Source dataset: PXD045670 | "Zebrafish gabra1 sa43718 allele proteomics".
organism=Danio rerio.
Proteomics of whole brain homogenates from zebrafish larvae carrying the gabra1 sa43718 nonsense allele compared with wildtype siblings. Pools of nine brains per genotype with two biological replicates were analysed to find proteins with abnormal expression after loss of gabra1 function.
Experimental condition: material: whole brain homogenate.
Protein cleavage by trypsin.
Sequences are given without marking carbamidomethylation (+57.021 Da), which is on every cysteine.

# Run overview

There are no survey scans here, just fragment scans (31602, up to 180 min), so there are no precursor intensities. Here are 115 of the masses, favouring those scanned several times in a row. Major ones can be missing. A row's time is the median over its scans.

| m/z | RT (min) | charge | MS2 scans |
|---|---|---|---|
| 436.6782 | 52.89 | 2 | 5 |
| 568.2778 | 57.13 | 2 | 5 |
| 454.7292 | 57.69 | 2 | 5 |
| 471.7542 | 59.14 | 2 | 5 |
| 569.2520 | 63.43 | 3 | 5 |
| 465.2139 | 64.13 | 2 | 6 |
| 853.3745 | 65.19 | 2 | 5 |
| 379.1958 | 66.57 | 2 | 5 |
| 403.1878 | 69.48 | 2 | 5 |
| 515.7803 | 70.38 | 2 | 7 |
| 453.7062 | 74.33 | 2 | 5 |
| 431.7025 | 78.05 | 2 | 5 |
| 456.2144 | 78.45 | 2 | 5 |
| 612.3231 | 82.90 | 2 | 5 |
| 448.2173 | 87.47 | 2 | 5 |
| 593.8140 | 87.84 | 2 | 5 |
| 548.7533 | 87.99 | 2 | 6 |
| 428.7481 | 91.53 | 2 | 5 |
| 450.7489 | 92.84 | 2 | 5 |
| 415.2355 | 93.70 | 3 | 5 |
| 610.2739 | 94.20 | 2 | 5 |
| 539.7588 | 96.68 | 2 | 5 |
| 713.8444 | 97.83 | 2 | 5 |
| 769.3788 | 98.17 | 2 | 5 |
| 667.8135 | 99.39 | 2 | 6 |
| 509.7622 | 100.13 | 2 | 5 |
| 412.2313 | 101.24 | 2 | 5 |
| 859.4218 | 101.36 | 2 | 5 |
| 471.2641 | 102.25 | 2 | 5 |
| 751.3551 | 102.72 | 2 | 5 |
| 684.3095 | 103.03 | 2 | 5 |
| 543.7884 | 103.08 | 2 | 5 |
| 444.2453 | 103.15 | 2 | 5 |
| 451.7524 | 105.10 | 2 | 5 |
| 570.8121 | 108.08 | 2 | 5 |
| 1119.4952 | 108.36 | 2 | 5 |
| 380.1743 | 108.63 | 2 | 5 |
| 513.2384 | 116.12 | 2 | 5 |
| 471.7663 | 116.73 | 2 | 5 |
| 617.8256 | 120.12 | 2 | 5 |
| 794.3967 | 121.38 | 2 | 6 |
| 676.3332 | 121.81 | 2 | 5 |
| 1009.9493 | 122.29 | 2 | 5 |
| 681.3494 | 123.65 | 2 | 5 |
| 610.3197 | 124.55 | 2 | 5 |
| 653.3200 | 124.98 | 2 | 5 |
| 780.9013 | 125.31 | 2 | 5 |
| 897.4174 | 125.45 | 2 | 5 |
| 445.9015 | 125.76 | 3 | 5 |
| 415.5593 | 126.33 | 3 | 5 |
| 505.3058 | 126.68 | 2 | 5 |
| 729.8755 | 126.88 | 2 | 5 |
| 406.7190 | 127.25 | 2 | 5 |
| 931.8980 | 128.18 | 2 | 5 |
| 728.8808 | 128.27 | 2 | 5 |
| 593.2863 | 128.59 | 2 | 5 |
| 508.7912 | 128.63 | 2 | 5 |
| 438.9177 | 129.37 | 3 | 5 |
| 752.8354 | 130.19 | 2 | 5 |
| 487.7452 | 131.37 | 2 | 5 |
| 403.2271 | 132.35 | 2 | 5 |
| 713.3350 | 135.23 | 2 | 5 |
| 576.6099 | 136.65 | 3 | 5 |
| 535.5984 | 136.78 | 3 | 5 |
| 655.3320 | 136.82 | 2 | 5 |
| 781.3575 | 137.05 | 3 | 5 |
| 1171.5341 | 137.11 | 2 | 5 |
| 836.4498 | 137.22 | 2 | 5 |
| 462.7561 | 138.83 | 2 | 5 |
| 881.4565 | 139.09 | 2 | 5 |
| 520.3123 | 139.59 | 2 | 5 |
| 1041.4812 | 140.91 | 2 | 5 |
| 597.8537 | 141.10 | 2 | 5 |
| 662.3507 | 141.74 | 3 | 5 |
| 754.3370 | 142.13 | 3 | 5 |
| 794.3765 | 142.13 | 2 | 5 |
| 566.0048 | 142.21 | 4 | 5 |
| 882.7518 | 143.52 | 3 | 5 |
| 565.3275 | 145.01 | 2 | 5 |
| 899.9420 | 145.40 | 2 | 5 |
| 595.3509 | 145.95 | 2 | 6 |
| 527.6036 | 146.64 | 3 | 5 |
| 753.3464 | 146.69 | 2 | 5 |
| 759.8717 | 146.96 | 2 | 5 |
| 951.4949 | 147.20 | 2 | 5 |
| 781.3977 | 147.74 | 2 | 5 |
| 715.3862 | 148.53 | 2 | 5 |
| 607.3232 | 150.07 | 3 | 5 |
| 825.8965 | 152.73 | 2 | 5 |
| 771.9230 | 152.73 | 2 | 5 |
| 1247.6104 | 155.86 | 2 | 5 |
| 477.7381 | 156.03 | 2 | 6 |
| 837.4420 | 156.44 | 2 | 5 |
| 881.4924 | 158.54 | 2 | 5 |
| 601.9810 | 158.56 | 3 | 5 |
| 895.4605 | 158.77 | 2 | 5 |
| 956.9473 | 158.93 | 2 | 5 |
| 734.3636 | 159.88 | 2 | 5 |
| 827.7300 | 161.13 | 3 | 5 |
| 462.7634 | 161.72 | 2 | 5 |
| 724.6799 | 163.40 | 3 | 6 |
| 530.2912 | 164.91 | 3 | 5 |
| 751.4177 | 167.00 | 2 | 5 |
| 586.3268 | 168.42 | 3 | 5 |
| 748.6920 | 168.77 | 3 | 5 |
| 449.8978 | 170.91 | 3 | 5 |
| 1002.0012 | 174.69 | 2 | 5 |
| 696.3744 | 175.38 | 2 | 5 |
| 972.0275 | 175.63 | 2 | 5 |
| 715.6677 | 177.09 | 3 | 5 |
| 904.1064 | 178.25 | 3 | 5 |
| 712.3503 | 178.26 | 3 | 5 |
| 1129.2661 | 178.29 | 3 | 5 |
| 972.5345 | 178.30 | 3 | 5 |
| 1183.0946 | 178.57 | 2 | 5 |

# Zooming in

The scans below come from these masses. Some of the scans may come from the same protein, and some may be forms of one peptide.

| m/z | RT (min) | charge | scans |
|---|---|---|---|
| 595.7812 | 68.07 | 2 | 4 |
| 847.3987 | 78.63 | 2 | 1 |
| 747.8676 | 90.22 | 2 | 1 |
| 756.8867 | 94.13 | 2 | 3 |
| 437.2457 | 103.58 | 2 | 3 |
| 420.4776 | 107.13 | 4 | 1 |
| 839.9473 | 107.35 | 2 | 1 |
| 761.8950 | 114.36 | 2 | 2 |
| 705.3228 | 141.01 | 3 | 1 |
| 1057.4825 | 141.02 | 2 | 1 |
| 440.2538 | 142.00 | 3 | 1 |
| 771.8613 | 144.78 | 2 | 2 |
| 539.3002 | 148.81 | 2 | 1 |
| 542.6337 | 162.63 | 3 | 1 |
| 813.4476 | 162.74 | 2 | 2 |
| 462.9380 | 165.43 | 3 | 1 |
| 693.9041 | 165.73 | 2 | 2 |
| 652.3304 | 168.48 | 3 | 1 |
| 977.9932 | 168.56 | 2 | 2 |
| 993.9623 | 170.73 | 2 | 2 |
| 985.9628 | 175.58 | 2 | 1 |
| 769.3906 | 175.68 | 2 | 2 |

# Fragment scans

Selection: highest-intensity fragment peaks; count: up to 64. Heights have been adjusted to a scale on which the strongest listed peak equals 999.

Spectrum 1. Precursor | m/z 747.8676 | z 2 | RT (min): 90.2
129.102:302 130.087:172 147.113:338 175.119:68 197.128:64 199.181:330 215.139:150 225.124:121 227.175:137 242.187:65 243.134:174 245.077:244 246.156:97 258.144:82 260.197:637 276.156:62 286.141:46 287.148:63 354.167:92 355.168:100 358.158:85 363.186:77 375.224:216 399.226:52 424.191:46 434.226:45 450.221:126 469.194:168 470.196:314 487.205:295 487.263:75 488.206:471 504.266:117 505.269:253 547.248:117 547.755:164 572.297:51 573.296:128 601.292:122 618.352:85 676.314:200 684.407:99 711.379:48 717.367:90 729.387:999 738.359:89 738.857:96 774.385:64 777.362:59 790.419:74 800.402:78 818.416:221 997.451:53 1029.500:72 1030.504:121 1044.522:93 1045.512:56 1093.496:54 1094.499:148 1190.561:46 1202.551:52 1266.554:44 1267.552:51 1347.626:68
Assignment: FRGGEVATPESSEK via the M+1 peak
Chance of being right: 99%
Source protein: Glutamate receptor (si:ch211-251b21.1, B8JLR6)
Annotated peaks:
  147.11 y1
  276.16 y2
  363.19 y3
  450.22 y4
  676.31 y6
  777.36 y7
  1190.56 y12
  717.37 b7
  818.42 b8
  1044.52 b10
  1347.63 b13
  129.10 y1-18
  130.09 y1-17
  258.14 y2-18
  287.15 b2-17
  800.40 b8-18
  790.42 a8
  738.36 precursor-18^2
  738.86 precursor-17^2
  286.14 internal GEV

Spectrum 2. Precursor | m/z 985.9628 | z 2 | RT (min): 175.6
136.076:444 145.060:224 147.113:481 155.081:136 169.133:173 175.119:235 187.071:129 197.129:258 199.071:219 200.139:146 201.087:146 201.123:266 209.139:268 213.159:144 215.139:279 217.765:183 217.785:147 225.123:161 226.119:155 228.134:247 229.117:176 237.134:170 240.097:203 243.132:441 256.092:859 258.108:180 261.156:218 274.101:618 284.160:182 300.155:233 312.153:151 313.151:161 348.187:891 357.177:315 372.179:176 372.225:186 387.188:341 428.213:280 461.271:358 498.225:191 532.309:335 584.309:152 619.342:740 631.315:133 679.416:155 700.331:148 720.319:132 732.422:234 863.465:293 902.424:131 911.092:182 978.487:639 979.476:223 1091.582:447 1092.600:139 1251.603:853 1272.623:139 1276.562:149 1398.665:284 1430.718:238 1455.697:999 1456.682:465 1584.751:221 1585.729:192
Assignment: GSELEGFCIDMLSAISNK
Chance of being right: 99%
Source protein: Glutamate receptor (si:ch211-251b21.1, B8JLR6)
Annotated peaks:
  147.11 y1
  261.16 y2
  348.19 y3
  461.27 y4
  532.31 y5
  619.34 y6
  732.42 y7
  863.47 y8
  978.49 y9
  1091.58 y10
  1251.60 y11
  1398.67 y12
  1455.70 y13
  1584.75 y14
  145.06 b2
  274.10 b3
  387.19 b4
  720.32 b7
  256.09 b3-18
  498.23 b5-18
  187.07 internal EG
  201.12 internal LS
  215.14 internal EL-28
  225.12 internal EL-18
  229.12 internal ID
  243.13 internal EL
  300.16 internal LEG
  372.18 internal ELE

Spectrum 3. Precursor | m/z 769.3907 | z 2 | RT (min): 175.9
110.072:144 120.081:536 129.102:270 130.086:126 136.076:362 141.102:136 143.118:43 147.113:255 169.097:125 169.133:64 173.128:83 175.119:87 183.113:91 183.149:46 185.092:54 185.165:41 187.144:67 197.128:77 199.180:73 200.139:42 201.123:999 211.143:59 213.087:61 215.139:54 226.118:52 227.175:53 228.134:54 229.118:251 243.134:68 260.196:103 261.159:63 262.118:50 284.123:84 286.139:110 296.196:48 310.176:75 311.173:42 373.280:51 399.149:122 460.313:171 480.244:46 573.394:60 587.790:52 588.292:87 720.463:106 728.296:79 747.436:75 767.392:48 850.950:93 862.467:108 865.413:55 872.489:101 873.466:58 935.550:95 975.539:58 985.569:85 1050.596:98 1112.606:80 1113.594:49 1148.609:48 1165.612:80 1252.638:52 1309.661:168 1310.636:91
Assignment: DLGSDDSQFLSLLK
Chance of being right: 99%
Source protein: Glutamate receptor (si:ch211-251b21.1, B8JLR6)
Annotated peaks:
  147.11 y1
  260.20 y2
  373.28 y3
  460.31 y4
  573.39 y5
  720.46 y6
  935.55 y8
  1165.61 y10
  1252.64 y11
  1309.66 y12
  229.12 b2
  286.14 b3
  129.10 y1-18
  130.09 y1-17
  201.12 a2
  199.18 internal LL-28
  227.18 internal LL
  261.16 internal FL
  120.08 Imm-F

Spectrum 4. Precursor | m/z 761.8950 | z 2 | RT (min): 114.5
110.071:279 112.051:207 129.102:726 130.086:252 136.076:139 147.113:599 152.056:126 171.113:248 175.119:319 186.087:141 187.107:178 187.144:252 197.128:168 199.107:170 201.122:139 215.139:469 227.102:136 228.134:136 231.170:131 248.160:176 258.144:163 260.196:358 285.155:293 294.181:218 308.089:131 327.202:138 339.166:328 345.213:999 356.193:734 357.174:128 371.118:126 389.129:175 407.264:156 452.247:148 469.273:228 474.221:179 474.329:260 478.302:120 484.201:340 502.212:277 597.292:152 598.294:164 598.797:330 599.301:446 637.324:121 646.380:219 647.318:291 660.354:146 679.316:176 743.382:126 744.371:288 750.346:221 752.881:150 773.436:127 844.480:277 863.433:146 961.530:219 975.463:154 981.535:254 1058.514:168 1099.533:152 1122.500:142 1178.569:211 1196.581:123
Assignment: EINNAHAILSDPTK
Chance of being right: 99%
Source protein: DnaJ homolog subfamily C member 5 (dnajc5ab, E7FF34)
Annotated peaks:
  147.11 y1
  248.16 y2
  345.21 y3
  660.35 y6
  773.44 y7
  844.48 y8
  981.54 y9
  357.17 b3
  679.32 b6
  750.35 b7
  863.43 b8
  1178.57 b11
  129.10 y1-18
  130.09 y1-17
  327.20 y3-18
  339.17 b3-18
  215.14 a2
  752.88 precursor-18^2
  110.07 Imm-H

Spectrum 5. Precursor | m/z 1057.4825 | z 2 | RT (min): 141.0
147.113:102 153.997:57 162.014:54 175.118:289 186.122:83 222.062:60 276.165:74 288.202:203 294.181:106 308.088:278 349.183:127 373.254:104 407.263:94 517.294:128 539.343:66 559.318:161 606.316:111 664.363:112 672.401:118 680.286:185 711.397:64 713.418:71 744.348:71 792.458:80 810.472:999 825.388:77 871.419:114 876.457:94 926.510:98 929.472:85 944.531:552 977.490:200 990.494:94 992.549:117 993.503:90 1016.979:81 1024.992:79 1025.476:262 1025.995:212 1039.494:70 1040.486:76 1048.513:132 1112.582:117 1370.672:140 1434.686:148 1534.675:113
Assignment: YGKTDDSGNWNGM(ox)IGEVVR
Chance of being right: 90%
Source protein: Glutamate receptor (si:ch211-251b21.1, B8JLR6)
Annotated peaks:
  175.12 y1
  373.25 y3
  559.32 y5
  672.40 y6
  876.46 y8
  990.49 y9
  1434.69 y13
  349.18 b3
  680.29 b6
  1112.58 y10-64
  1370.67 y13-64
  1025.48 precursor-64^2

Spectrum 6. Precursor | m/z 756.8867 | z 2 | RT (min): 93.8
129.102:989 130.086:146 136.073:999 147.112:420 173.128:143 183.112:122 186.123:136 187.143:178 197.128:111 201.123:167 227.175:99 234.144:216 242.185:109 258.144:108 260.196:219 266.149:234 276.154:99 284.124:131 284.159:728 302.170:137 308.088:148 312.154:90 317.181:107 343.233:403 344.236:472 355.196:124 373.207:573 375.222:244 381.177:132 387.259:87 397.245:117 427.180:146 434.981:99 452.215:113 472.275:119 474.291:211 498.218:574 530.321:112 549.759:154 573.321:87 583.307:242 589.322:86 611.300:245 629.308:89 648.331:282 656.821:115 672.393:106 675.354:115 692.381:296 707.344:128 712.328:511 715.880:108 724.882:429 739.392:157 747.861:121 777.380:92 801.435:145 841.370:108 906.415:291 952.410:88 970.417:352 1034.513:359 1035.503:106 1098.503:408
Assignment: VTTIKEEPYAM(ox)SK
Chance of being right: 99%
Source protein: Glutamate receptor (si:ch211-251b21.1, B8JLR6)
Annotated peaks:
  147.11 y1
  234.14 y2
  381.18 y3
  452.22 y4
  712.33 y6
  841.37 y7
  970.42 y8
  1098.50 y9
  549.76 y9^2
  656.82 y11^2
  707.34 y12^2
  201.12 b2
  302.17 b3
  672.39 b6
  801.44 b7
  129.10 y1-18
  130.09 y1-17
  317.18 y3-64
  648.33 y6-64
  777.38 y7-64
  906.42 y8-64
  952.41 y8-18
  1034.51 y9-64
  675.35 y12-64^2
  183.11 b2-18
  284.16 b3-18
  397.25 b4-18
  173.13 a2
  724.88 precursor-64^2
  343.23 internal TIK
  472.28 internal TIKE
  136.07 Imm-Y

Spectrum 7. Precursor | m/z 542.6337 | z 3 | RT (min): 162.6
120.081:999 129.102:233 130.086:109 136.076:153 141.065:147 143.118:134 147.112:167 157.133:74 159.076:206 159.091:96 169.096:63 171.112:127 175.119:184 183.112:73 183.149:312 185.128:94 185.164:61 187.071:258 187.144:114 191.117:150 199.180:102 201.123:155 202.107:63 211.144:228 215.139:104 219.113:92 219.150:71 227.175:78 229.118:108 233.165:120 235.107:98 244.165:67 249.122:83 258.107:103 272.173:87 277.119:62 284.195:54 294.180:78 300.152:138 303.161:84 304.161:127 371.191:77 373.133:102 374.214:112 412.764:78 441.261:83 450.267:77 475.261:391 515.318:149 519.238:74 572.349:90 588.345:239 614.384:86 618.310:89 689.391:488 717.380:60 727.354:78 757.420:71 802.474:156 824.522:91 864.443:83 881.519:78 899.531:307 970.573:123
Assignment: GEADIAVAPLTLTAQR
Chance of being right: 99%
Source protein: Glutamate receptor (si:ch211-251b21.1, B8JLR6)
Annotated peaks:
  175.12 y1
  374.21 y3
  475.26 y4
  588.35 y5
  689.39 y6
  802.47 y7
  899.53 y8
  450.27 y8^2
  970.57 y9
  187.07 b2
  258.11 b3
  373.13 b4
  727.35 b8
  881.52 y8-18
  441.26 y8-18^2
  159.08 a2
  284.20 internal IAV
  300.15 internal ADI
  371.19 internal ADIA

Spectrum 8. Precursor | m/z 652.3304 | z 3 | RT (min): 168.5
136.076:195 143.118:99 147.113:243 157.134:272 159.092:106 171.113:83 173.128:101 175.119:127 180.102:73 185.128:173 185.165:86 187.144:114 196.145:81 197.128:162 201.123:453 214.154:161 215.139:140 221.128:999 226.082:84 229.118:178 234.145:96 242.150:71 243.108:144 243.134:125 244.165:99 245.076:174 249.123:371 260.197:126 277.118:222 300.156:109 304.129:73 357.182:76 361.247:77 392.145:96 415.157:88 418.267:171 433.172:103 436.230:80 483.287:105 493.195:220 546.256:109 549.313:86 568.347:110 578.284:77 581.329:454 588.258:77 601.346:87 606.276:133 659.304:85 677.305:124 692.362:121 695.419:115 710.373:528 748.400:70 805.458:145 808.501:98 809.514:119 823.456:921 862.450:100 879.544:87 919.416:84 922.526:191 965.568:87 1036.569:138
Assignment: TFEDLANQNVIEYGTIK
Chance of being right: 99%
Source protein: Glutamate receptor (si:ch211-251b21.1, B8JLR6)
Annotated peaks:
  147.11 y1
  260.20 y2
  361.25 y3
  418.27 y4
  581.33 y5
  710.37 y6
  823.46 y7
  922.53 y8
  1036.57 y9
  249.12 b2
  493.20 b4
  606.28 b5
  919.42 b8
  201.12 y4-17^2
  692.36 y6-18
  659.30 b6-18
  221.13 a2
  578.28 a5
  157.13 internal LA-28
  185.13 internal LA
  187.14 internal TI-28
  197.13 internal TI-18
  215.14 internal TI
  229.12 internal DL
  243.11 internal NQ
  243.13 internal IE
  245.08 internal ED
  277.12 internal FE
  300.16 internal DLA
  392.15 internal FED
  136.08 Imm-Y

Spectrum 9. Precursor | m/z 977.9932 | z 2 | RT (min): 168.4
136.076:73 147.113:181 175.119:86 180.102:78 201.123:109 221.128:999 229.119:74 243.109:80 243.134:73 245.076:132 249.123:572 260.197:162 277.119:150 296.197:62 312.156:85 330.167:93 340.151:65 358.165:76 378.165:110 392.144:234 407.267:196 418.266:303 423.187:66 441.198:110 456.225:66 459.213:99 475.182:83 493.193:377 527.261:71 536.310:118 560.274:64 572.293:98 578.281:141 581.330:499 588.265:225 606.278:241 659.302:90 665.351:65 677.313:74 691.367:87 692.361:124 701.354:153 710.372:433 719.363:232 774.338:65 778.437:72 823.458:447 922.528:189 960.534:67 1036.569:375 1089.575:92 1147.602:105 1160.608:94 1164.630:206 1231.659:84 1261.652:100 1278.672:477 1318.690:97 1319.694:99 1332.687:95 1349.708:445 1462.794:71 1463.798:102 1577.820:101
The same neutral mass as scan 8, at another charge and at about the same time. The peaks in common include that scan's y1, y2, y4, y5, y6, y7, y8 and y9.
Assignment: TFEDLANQNVIEYGTIK
Chance of being right: 99%
Source protein: Glutamate receptor (si:ch211-251b21.1, B8JLR6)
Annotated peaks:
  147.11 y1
  260.20 y2
  418.27 y4
  581.33 y5
  710.37 y6
  823.46 y7
  922.53 y8
  1036.57 y9
  1164.63 y10
  1278.67 y11
  1349.71 y12
  1462.79 y13
  1577.82 y14
  249.12 b2
  378.17 b3
  493.19 b4
  606.28 b5
  677.31 b6
  692.36 y6-18
  1147.60 y10-17
  1261.65 y11-17
  1332.69 y12-17
  475.18 b4-18
  588.27 b5-18
  659.30 b6-18
  774.34 b7-17
  221.13 a2
  578.28 a5
  201.12 internal DL-28
  229.12 internal DL
  243.11 internal NQ
  243.13 internal IE
  245.08 internal ED
  277.12 internal FE
  392.14 internal FED
  136.08 Imm-Y
  1463.80 y13 13C

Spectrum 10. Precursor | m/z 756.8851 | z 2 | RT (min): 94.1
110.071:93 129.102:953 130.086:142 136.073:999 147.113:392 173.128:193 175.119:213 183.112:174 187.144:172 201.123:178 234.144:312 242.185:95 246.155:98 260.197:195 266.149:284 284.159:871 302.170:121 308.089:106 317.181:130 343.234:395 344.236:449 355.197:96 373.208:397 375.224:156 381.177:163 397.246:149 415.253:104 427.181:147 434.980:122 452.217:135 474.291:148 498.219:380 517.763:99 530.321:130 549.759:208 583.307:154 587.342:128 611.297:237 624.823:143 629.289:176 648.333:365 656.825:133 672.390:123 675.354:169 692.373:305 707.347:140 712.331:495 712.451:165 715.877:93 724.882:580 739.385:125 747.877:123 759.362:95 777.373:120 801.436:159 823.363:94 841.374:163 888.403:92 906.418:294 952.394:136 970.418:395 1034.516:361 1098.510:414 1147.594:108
The same precursor as scan 6 and at about the same time. The peaks in common include that scan's y4, y6, y7, y8, y9, y9^2, y11^2 and y12^2.
Assignment: VTTIKEEPYAM(ox)SK
Chance of being right: 99%
Source protein: Glutamate receptor (si:ch211-251b21.1, B8JLR6)
Annotated peaks:
  147.11 y1
  234.14 y2
  381.18 y3
  452.22 y4
  712.33 y6
  841.37 y7
  970.42 y8
  1098.51 y9
  549.76 y9^2
  656.83 y11^2
  707.35 y12^2
  201.12 b2
  302.17 b3
  415.25 b4
  672.39 b6
  801.44 b7
  129.10 y1-18
  130.09 y1-17
  317.18 y3-64
  648.33 y6-64
  777.37 y7-64
  823.36 y7-18
  906.42 y8-64
  1034.52 y9-64
  517.76 y9-64^2
  1147.59 y10-64
  624.82 y11-64^2
  675.35 y12-64^2
  183.11 b2-18
  284.16 b3-18
  397.25 b4-18
  173.13 a2
  724.88 precursor-64^2
  747.88 precursor-18^2
  242.19 internal IK
  343.23 internal TIK
  136.07 Imm-Y

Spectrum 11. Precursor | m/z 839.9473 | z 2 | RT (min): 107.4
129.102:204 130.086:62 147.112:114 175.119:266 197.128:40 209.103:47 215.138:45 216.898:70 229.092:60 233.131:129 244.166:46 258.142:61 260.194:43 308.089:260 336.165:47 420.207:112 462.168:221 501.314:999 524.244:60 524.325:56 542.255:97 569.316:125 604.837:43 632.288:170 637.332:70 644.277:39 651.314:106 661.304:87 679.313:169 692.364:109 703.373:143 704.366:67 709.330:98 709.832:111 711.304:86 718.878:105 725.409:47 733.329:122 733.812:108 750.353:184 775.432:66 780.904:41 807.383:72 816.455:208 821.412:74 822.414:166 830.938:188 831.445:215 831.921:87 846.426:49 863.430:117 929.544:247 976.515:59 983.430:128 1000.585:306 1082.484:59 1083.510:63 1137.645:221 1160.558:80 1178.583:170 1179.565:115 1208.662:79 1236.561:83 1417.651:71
Relative to scan 4, the neutral mass is about 156.10 Da heavier. The peaks in common include scan 4's b6, b7, b8 and b11. Shifted by that mass: scan 4's y3 to 501.31 (y4 here), y6 to 816.46 (y7 here), y7 to 929.54 (y8 here), y8 to 1000.59 (y9 here), y9 to 1137.65 (y10 here).
Assignment: EINNAHAILSDPTKR
Chance of being right: 99%
Source protein: DnaJ homolog subfamily C member 5 (dnajc5ab, E7FF34)
Annotated peaks:
  175.12 y1
  501.31 y4
  703.37 y6
  816.46 y7
  929.54 y8
  1000.59 y9
  1137.65 y10
  569.32 y10^2
  1208.66 y11
  604.84 y11^2
  718.88 y13^2
  775.43 y14^2
  542.26 b5
  679.31 b6
  750.35 b7
  863.43 b8
  976.52 b9
  1178.58 b11
  524.24 b5-18
  661.30 b6-18
  733.33 b7-17
  846.43 b8-17
  1160.56 b11-18
  215.14 a2
  830.94 precursor-18^2
  831.45 precursor-17^2
  209.10 internal AH
  229.09 internal NN
Likely also present: M(ox)LPTHVYSTPDGSEK (2+), giving y1 147.11, y4 420.21, y6 632.29, y9 983.43, y13 1417.65

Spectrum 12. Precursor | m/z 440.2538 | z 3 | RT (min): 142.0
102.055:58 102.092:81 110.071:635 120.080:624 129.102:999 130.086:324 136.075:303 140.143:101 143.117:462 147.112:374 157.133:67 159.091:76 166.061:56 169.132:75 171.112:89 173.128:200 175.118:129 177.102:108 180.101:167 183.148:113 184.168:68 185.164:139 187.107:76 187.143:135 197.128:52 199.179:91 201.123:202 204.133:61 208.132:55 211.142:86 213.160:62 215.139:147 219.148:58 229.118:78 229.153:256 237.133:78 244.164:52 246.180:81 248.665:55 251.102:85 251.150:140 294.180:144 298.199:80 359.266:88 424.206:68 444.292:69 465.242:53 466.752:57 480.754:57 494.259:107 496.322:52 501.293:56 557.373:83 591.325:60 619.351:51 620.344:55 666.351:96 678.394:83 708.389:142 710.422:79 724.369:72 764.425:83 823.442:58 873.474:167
Assignment: LGFKYDVHLVK
Chance of being right: 99%
Source protein: Glutamate receptor (si:ch211-251b21.1, B8JLR6)
Annotated peaks:
  147.11 y1
  246.18 y2
  359.27 y3
  496.32 y4
  248.67 y4^2
  298.20 y5^2
  710.42 y6
  873.47 y7
  501.29 y8^2
  171.11 b2
  724.37 b6
  823.44 b7
  480.75 b8^2
  129.10 y1-18
  130.09 y1-17
  229.15 y2-17
  591.33 b5-18
  143.12 a2
  185.16 internal LV-28
  213.16 internal LV
  237.13 internal VH
  251.15 internal HL
  465.24 internal DVHL
  110.07 Imm-H
  120.08 Imm-F
  136.08 Imm-Y

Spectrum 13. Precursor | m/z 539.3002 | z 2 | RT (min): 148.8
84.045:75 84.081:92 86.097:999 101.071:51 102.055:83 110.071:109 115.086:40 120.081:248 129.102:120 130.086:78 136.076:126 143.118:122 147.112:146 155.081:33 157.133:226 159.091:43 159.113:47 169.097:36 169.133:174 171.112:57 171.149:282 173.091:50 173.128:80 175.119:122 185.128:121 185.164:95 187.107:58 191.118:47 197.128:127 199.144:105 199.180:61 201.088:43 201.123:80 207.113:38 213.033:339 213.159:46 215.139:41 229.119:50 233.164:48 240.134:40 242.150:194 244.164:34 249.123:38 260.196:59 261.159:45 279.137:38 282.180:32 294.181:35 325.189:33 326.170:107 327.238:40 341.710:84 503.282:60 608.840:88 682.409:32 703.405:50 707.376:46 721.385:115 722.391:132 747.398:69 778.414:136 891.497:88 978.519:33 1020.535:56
Assignment: VSLFQGADLK
Chance of being right: 99%
Source protein: Kinase D-interacting substrate of 220 kDa B (kidins220b, Q7T163)
Annotated peaks:
  147.11 y1
  260.20 y2
  503.28 y5
  778.41 y7
  891.50 y8
  978.52 y9
  187.11 b2
  129.10 y1-18
  130.09 y1-17
  169.10 b2-18
  282.18 b3-18
  159.11 a2
  84.05 Imm-Q-17
  84.08 Imm-K-17
  86.10 Imm-L/I
  101.07 Imm-Q
  120.08 Imm-F

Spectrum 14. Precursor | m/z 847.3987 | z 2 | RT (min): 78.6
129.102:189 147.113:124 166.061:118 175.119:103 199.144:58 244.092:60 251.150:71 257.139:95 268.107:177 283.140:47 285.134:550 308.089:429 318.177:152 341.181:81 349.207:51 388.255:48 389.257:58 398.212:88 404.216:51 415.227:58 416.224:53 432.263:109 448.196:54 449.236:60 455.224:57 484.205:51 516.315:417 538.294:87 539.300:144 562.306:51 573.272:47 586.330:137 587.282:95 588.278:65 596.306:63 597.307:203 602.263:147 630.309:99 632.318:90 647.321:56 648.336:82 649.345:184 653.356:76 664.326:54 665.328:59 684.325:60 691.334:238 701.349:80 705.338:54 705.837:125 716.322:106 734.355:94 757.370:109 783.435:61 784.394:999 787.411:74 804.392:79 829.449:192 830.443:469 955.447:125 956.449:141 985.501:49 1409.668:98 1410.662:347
Assignment: FHPDKNPNNPEAADK
Chance of being right: 90%
Source protein: DnaJ homolog subfamily C member 5 (dnajc5ab, E7FF34)
Annotated peaks:
  147.11 y1
  404.22 y4
  630.31 y6
  955.45 y9
  1409.67 y13
  705.34 y13^2
  285.13 b2
  129.10 y1-18
  257.14 a2
  956.45 y9 13C

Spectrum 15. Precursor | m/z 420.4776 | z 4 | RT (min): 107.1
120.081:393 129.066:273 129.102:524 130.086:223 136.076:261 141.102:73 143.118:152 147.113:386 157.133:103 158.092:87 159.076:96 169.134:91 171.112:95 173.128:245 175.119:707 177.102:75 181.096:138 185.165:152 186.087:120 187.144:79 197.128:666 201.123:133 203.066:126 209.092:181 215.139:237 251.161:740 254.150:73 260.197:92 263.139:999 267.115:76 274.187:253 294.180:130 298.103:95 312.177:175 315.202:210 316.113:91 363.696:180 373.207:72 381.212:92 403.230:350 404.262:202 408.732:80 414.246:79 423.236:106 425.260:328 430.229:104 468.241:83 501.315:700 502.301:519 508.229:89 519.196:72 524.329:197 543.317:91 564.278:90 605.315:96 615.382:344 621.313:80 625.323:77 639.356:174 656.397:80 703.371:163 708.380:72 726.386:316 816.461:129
Same neutral mass as scan 11, at another charge and at about the same time. The peaks in common include scan 11's y1, y4, y6 and y7.
Assignment: EINNAHAILSDPTKR
Chance of being right: 90%
Source protein: DnaJ homolog subfamily C member 5 (dnajc5ab, E7FF34)
Annotated peaks:
  175.12 y1
  404.26 y3
  501.32 y4
  251.16 y4^2
  703.37 y6
  816.46 y7
  408.73 y7^2
  158.09 y1-17
  215.14 a2

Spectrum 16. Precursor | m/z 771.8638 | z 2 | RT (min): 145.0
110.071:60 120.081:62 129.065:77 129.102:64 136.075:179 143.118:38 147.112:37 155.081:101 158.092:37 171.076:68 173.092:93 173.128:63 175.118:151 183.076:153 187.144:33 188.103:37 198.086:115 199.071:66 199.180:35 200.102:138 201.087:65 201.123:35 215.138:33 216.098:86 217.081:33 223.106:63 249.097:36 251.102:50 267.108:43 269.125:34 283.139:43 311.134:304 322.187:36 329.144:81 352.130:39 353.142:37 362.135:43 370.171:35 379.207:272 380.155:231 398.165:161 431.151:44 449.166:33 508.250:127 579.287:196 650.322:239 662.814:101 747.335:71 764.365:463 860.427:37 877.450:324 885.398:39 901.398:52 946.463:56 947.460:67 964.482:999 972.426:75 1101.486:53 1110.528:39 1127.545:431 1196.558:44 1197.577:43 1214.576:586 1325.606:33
Assignment: EAQSYSLNAAEGFR
Chance of being right: 99%
Source protein: Glutamate receptor (si:ch211-251b21.1, B8JLR6)
Annotated peaks:
  175.12 y1
  322.19 y2
  379.21 y3
  508.25 y4
  579.29 y5
  650.32 y6
  764.37 y7
  877.45 y8
  964.48 y9
  1127.55 y10
  1214.58 y11
  201.09 b2
  329.14 b3
  158.09 y1-17
  747.34 y7-17
  860.43 y8-17
  946.46 y9-18
  947.46 y9-17
  1110.53 y10-17
  1196.56 y11-18
  1325.61 y12-17
  662.81 y12-18^2
  183.08 b2-18
  311.13 b3-18
  398.17 b4-18
  173.09 a2
  173.13 internal SL-28
  188.10 internal QS-28
  198.09 internal QS-18
  200.10 internal AQ
  201.12 internal SL
  216.10 internal QS
  223.11 internal SY-28
  251.10 internal SY
  120.08 Imm-F
  136.08 Imm-Y

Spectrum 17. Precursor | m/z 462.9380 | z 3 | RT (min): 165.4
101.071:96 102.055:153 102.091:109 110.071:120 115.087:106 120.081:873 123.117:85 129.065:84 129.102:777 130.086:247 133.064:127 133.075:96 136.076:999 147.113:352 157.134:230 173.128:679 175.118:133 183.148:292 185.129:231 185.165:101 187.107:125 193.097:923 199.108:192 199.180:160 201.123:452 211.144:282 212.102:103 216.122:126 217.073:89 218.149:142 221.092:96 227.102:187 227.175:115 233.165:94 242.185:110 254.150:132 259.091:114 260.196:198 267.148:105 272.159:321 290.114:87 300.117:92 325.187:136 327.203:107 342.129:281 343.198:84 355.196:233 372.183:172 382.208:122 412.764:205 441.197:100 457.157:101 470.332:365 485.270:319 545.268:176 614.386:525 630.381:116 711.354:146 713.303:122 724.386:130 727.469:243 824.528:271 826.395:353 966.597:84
Assignment: GYSIAAPLGSPLIK
Chance of being right: 99%
Source protein: Glutamate receptor (si:ch211-251b21.1, B8JLR6)
Annotated peaks:
  147.11 y1
  260.20 y2
  470.33 y4
  614.39 y6
  727.47 y7
  824.53 y8
  412.76 y8^2
  966.60 y10
  221.09 b2
  129.10 y1-18
  130.09 y1-17
  242.19 y2-18
  290.11 b3-18
  545.27 b6-18
  193.10 a2
  254.15 internal SIA-18
  272.16 internal SIA
  343.20 internal SIAA
  355.20 internal PLGS
  136.08 Imm-Y

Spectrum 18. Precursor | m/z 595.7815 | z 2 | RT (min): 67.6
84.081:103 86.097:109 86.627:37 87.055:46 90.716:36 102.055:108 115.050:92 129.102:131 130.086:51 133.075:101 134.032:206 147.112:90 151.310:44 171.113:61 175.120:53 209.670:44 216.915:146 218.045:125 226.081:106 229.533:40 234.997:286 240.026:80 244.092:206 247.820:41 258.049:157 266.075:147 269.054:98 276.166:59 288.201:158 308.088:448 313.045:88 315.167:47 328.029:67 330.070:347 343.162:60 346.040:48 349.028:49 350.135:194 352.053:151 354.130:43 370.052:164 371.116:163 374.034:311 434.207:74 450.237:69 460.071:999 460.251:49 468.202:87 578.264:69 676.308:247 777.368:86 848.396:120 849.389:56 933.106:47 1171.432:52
Assignment: GGEVATPESSEK
Chance of being right: 99%
Source protein: Glutamate receptor (si:ch211-251b21.1, B8JLR6)
Annotated peaks:
  147.11 y1
  676.31 y6
  777.37 y7
  848.40 y8
  115.05 b2
  244.09 b3
  343.16 b4
  129.10 y1-18
  130.09 y1-17
  226.08 b3-18
  87.06 a2
  315.17 a4
  84.08 Imm-K-17
  102.06 Imm-E

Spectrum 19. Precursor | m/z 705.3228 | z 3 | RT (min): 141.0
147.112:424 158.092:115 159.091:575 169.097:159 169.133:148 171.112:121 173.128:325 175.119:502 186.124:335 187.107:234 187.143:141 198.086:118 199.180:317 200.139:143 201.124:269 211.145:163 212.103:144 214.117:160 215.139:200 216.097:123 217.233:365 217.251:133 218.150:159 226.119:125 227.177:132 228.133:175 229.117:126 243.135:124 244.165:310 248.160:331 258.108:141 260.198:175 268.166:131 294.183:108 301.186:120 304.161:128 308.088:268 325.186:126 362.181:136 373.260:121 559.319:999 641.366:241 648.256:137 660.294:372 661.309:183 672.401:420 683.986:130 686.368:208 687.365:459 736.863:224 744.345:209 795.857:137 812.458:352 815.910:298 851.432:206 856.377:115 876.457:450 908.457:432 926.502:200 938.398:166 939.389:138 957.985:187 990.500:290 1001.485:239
Same neutral mass as scan 5, at another charge and at about the same time. Recurring here: scan 5's y1, y3, y5, y6, y8 and y9.
Assignment: YGKTDDSGNWNGM(ox)IGEVVR
Chance of being right: 90%
Source protein: Glutamate receptor (si:ch211-251b21.1, B8JLR6)
Annotated peaks:
  175.12 y1
  373.26 y3
  559.32 y5
  672.40 y6
  876.46 y8
  990.50 y9
  158.09 y1-17
  243.14 y4-17^2
  812.46 y8-64
  926.50 y9-64
  159.09 Imm-W

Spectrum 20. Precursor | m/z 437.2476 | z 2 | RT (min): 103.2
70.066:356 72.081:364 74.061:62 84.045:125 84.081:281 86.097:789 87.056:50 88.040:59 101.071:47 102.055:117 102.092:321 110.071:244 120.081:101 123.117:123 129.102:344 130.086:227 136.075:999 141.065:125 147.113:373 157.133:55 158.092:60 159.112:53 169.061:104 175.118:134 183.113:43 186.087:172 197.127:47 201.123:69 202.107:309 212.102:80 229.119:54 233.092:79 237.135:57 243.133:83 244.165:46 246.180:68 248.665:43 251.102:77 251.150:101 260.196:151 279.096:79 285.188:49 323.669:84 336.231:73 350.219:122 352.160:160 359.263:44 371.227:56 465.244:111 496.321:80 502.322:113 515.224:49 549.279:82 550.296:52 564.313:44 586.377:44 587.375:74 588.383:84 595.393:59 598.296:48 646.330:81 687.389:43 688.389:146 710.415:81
Against scan 12, this peptide measures about 445.26 Da lighter. The peaks in common include that scan's y1, y2, y3, y4, y4^2 and y6.
Assignment: YDVHLVK
Chance of being right: 90%
Source protein: Glutamate receptor (si:ch211-251b21.1, B8JLR6)
Annotated peaks:
  147.11 y1
  246.18 y2
  359.26 y3
  496.32 y4
  248.67 y4^2
  595.39 y5
  710.42 y6
  279.10 b2
  515.22 b4
  129.10 y1-18
  130.09 y1-17
  251.10 a2
  237.14 internal VH
  251.15 internal HL
  350.22 internal VHL
  352.16 internal DVH
  465.24 internal DVHL
  72.08 Imm-V
  84.08 Imm-K-17
  86.10 Imm-L/I
  88.04 Imm-D
  110.07 Imm-H
  136.08 Imm-Y

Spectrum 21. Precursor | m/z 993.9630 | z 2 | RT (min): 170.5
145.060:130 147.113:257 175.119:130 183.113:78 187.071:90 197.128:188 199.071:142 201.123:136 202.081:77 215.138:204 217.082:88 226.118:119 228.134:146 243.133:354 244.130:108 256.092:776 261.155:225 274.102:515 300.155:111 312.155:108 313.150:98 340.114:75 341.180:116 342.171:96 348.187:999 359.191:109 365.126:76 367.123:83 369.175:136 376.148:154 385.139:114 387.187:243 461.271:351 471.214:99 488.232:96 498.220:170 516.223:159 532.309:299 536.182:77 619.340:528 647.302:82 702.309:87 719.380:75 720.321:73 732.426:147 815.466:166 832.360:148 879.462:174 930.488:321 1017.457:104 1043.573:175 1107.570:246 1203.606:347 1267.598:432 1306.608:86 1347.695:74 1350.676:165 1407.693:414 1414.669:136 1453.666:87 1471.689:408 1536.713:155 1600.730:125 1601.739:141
Against scan 2, this peptide measures about 16.00 Da heavier. The peaks in common include scan 2's b7, y1, y2, y3, y4, y5, y6 and y7. Moved by the same mass: scan 2's y8 to 879.46, y10 to 1107.57, y11 to 1267.60, y12 to 1414.67, y13 to 1471.69.
Assignment: GSELEGFCIDM(ox)LSAISNK
Chance of being right: 99%
Source protein: Glutamate receptor (si:ch211-251b21.1, B8JLR6)
Annotated peaks:
  147.11 y1
  261.16 y2
  348.19 y3
  461.27 y4
  532.31 y5
  619.34 y6
  732.43 y7
  879.46 y8
  1107.57 y10
  1267.60 y11
  1414.67 y12
  1471.69 y13
  1600.73 y14
  145.06 b2
  274.10 b3
  387.19 b4
  720.32 b7
  244.13 y2-17
  815.47 y8-64
  930.49 y9-64
  1043.57 y10-64
  1203.61 y11-64
  1350.68 y12-64
  1407.69 y13-64
  1453.67 y13-18
  256.09 b3-18
  369.18 b4-18
  498.22 b5-18
  702.31 b7-18
  359.19 a4
  183.11 internal LS-18
  187.07 internal EG
  199.07 internal SE-18
  201.12 internal LS
  202.08 internal SN
  215.14 internal EL-28
  217.08 internal SE
  243.13 internal EL
  300.16 internal LEG
  365.13 internal GFC
  536.18 internal CIDM(ox)
  1601.74 y14 13C

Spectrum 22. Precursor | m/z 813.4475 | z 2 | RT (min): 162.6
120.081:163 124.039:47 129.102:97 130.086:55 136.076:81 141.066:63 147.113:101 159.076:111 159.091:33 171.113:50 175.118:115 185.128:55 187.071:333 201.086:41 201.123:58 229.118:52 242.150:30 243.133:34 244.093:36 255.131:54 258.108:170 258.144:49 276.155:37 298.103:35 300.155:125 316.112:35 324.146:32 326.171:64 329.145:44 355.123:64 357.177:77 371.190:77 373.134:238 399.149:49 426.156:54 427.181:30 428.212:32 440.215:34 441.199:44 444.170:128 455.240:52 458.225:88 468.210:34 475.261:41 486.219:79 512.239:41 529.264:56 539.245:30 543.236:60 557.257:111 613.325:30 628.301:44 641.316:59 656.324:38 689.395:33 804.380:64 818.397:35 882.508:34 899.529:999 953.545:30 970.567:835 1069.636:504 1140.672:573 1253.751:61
Same neutral mass as scan 7, at another charge and at about the same time. The peaks in common include that scan's b2, b3, b4, y1, y4, y6, y8 and y9.
Assignment: GEADIAVAPLTLTAQR
Chance of being right: 99%
Source protein: Glutamate receptor (si:ch211-251b21.1, B8JLR6)
Annotated peaks:
  175.12 y1
  475.26 y4
  689.40 y6
  899.53 y8
  970.57 y9
  1069.64 y10
  1140.67 y11
  1253.75 y12
  187.07 b2
  258.11 b3
  373.13 b4
  486.22 b5
  557.26 b6
  656.32 b7
  882.51 y8-17
  953.55 y9-17
  355.12 b4-18
  468.21 b5-18
  539.25 b6-18
  159.08 a2
  458.23 a5
  529.26 a6
  171.11 internal AV
  185.13 internal IA
  201.09 internal EA
  201.12 internal DI-28
  229.12 internal DI
  242.15 internal AVA
  298.10 internal EAD-18
  300.16 internal ADI
  316.11 internal EAD
  371.19 internal ADIA

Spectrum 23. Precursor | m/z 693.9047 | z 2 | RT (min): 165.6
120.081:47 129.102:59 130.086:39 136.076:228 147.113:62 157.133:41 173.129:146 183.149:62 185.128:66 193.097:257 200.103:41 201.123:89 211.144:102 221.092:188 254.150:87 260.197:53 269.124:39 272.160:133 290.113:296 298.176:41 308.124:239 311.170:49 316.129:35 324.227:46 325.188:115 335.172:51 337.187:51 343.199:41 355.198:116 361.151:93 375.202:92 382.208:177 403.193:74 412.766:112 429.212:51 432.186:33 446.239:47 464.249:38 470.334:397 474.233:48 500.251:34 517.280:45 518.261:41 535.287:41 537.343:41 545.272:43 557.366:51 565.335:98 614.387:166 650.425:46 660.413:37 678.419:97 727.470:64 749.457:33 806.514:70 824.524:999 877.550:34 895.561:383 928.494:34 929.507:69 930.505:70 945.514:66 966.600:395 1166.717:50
The same neutral mass as scan 17, in a different charge state and at about the same time. Recurring here: scan 17's y1, y2, y4, y6, y7, y8, y8^2 and y10.
Assignment: GYSIAAPLGSPLIK
Chance of being right: 99%
Source protein: Glutamate receptor (si:ch211-251b21.1, B8JLR6)
Annotated peaks:
  147.11 y1
  260.20 y2
  470.33 y4
  557.37 y5
  614.39 y6
  727.47 y7
  824.52 y8
  412.77 y8^2
  895.56 y9
  966.60 y10
  1166.72 y12
  221.09 b2
  308.12 b3
  129.10 y1-18
  130.09 y1-17
  806.51 y8-18
  877.55 y9-18
  290.11 b3-18
  403.19 b4-18
  474.23 b5-18
  545.27 b6-18
  193.10 a2
  157.13 internal IA-28
  173.13 internal SI-28
  183.15 internal PL-28
  185.13 internal IA
  201.12 internal SI
  211.14 internal PL
  254.15 internal SIA-18
  272.16 internal SIA
  298.18 internal SPL
  324.23 internal PLI
  343.20 internal SIAA
  355.20 internal PLGS
  565.34 internal PLGSPL
  136.08 Imm-Y

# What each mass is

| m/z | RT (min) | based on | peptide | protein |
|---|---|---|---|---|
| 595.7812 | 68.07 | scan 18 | GGEVATPESSEK | si:ch211-251b21.1 |
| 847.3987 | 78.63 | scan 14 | FHPDKNPNNPEAADK | dnajc5ab |
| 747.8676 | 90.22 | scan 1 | FRGGEVATPESSEK via the M+1 peak | si:ch211-251b21.1 |
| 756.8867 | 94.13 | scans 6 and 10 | VTTIKEEPYAM(ox)SK | si:ch211-251b21.1 |
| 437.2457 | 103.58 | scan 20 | YDVHLVK | si:ch211-251b21.1 |
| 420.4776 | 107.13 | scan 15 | EINNAHAILSDPTKR | dnajc5ab |
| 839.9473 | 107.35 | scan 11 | EINNAHAILSDPTKR | dnajc5ab |
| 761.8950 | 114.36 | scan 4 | EINNAHAILSDPTK | dnajc5ab |
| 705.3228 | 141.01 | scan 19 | YGKTDDSGNWNGM(ox)IGEVVR | si:ch211-251b21.1 |
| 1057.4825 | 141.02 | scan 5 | YGKTDDSGNWNGM(ox)IGEVVR | si:ch211-251b21.1 |
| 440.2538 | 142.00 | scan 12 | LGFKYDVHLVK | si:ch211-251b21.1 |
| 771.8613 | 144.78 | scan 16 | EAQSYSLNAAEGFR | si:ch211-251b21.1 |
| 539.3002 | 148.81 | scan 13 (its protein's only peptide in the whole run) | VSLFQGADLK | kidins220b (rests on one peptide) |
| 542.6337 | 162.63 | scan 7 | GEADIAVAPLTLTAQR | si:ch211-251b21.1 |
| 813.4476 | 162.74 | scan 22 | GEADIAVAPLTLTAQR | si:ch211-251b21.1 |
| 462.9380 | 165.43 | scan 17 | GYSIAAPLGSPLIK | si:ch211-251b21.1 |
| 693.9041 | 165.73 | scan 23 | GYSIAAPLGSPLIK | si:ch211-251b21.1 |
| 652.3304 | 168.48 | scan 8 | TFEDLANQNVIEYGTIK | si:ch211-251b21.1 |
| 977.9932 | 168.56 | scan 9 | TFEDLANQNVIEYGTIK | si:ch211-251b21.1 |
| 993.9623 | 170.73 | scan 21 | GSELEGFCIDM(ox)LSAISNK | si:ch211-251b21.1 |
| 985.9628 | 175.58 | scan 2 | GSELEGFCIDMLSAISNK | si:ch211-251b21.1 |
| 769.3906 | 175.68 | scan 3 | DLGSDDSQFLSLLK | si:ch211-251b21.1 |

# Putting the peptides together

- Scans 1, 2, 3, 5, 6, 7, 8, 9, 10, 12, 16, 17, 18, 19, 20, 21, 22 and 23: 12 peptides of Glutamate receptor (si:ch211-251b21.1, B8JLR6). These scans cover residues 27-68, 72-106, 128-141, 247-263, 288-301, 338-351 and 442-455 of its 458 residues.
- Scans 4, 11, 14 and 15: 3 peptides of DnaJ homolog subfamily C member 5 (dnajc5ab, E7FF34). These scans cover residues 43-57 and 60-74 of its 199 residues.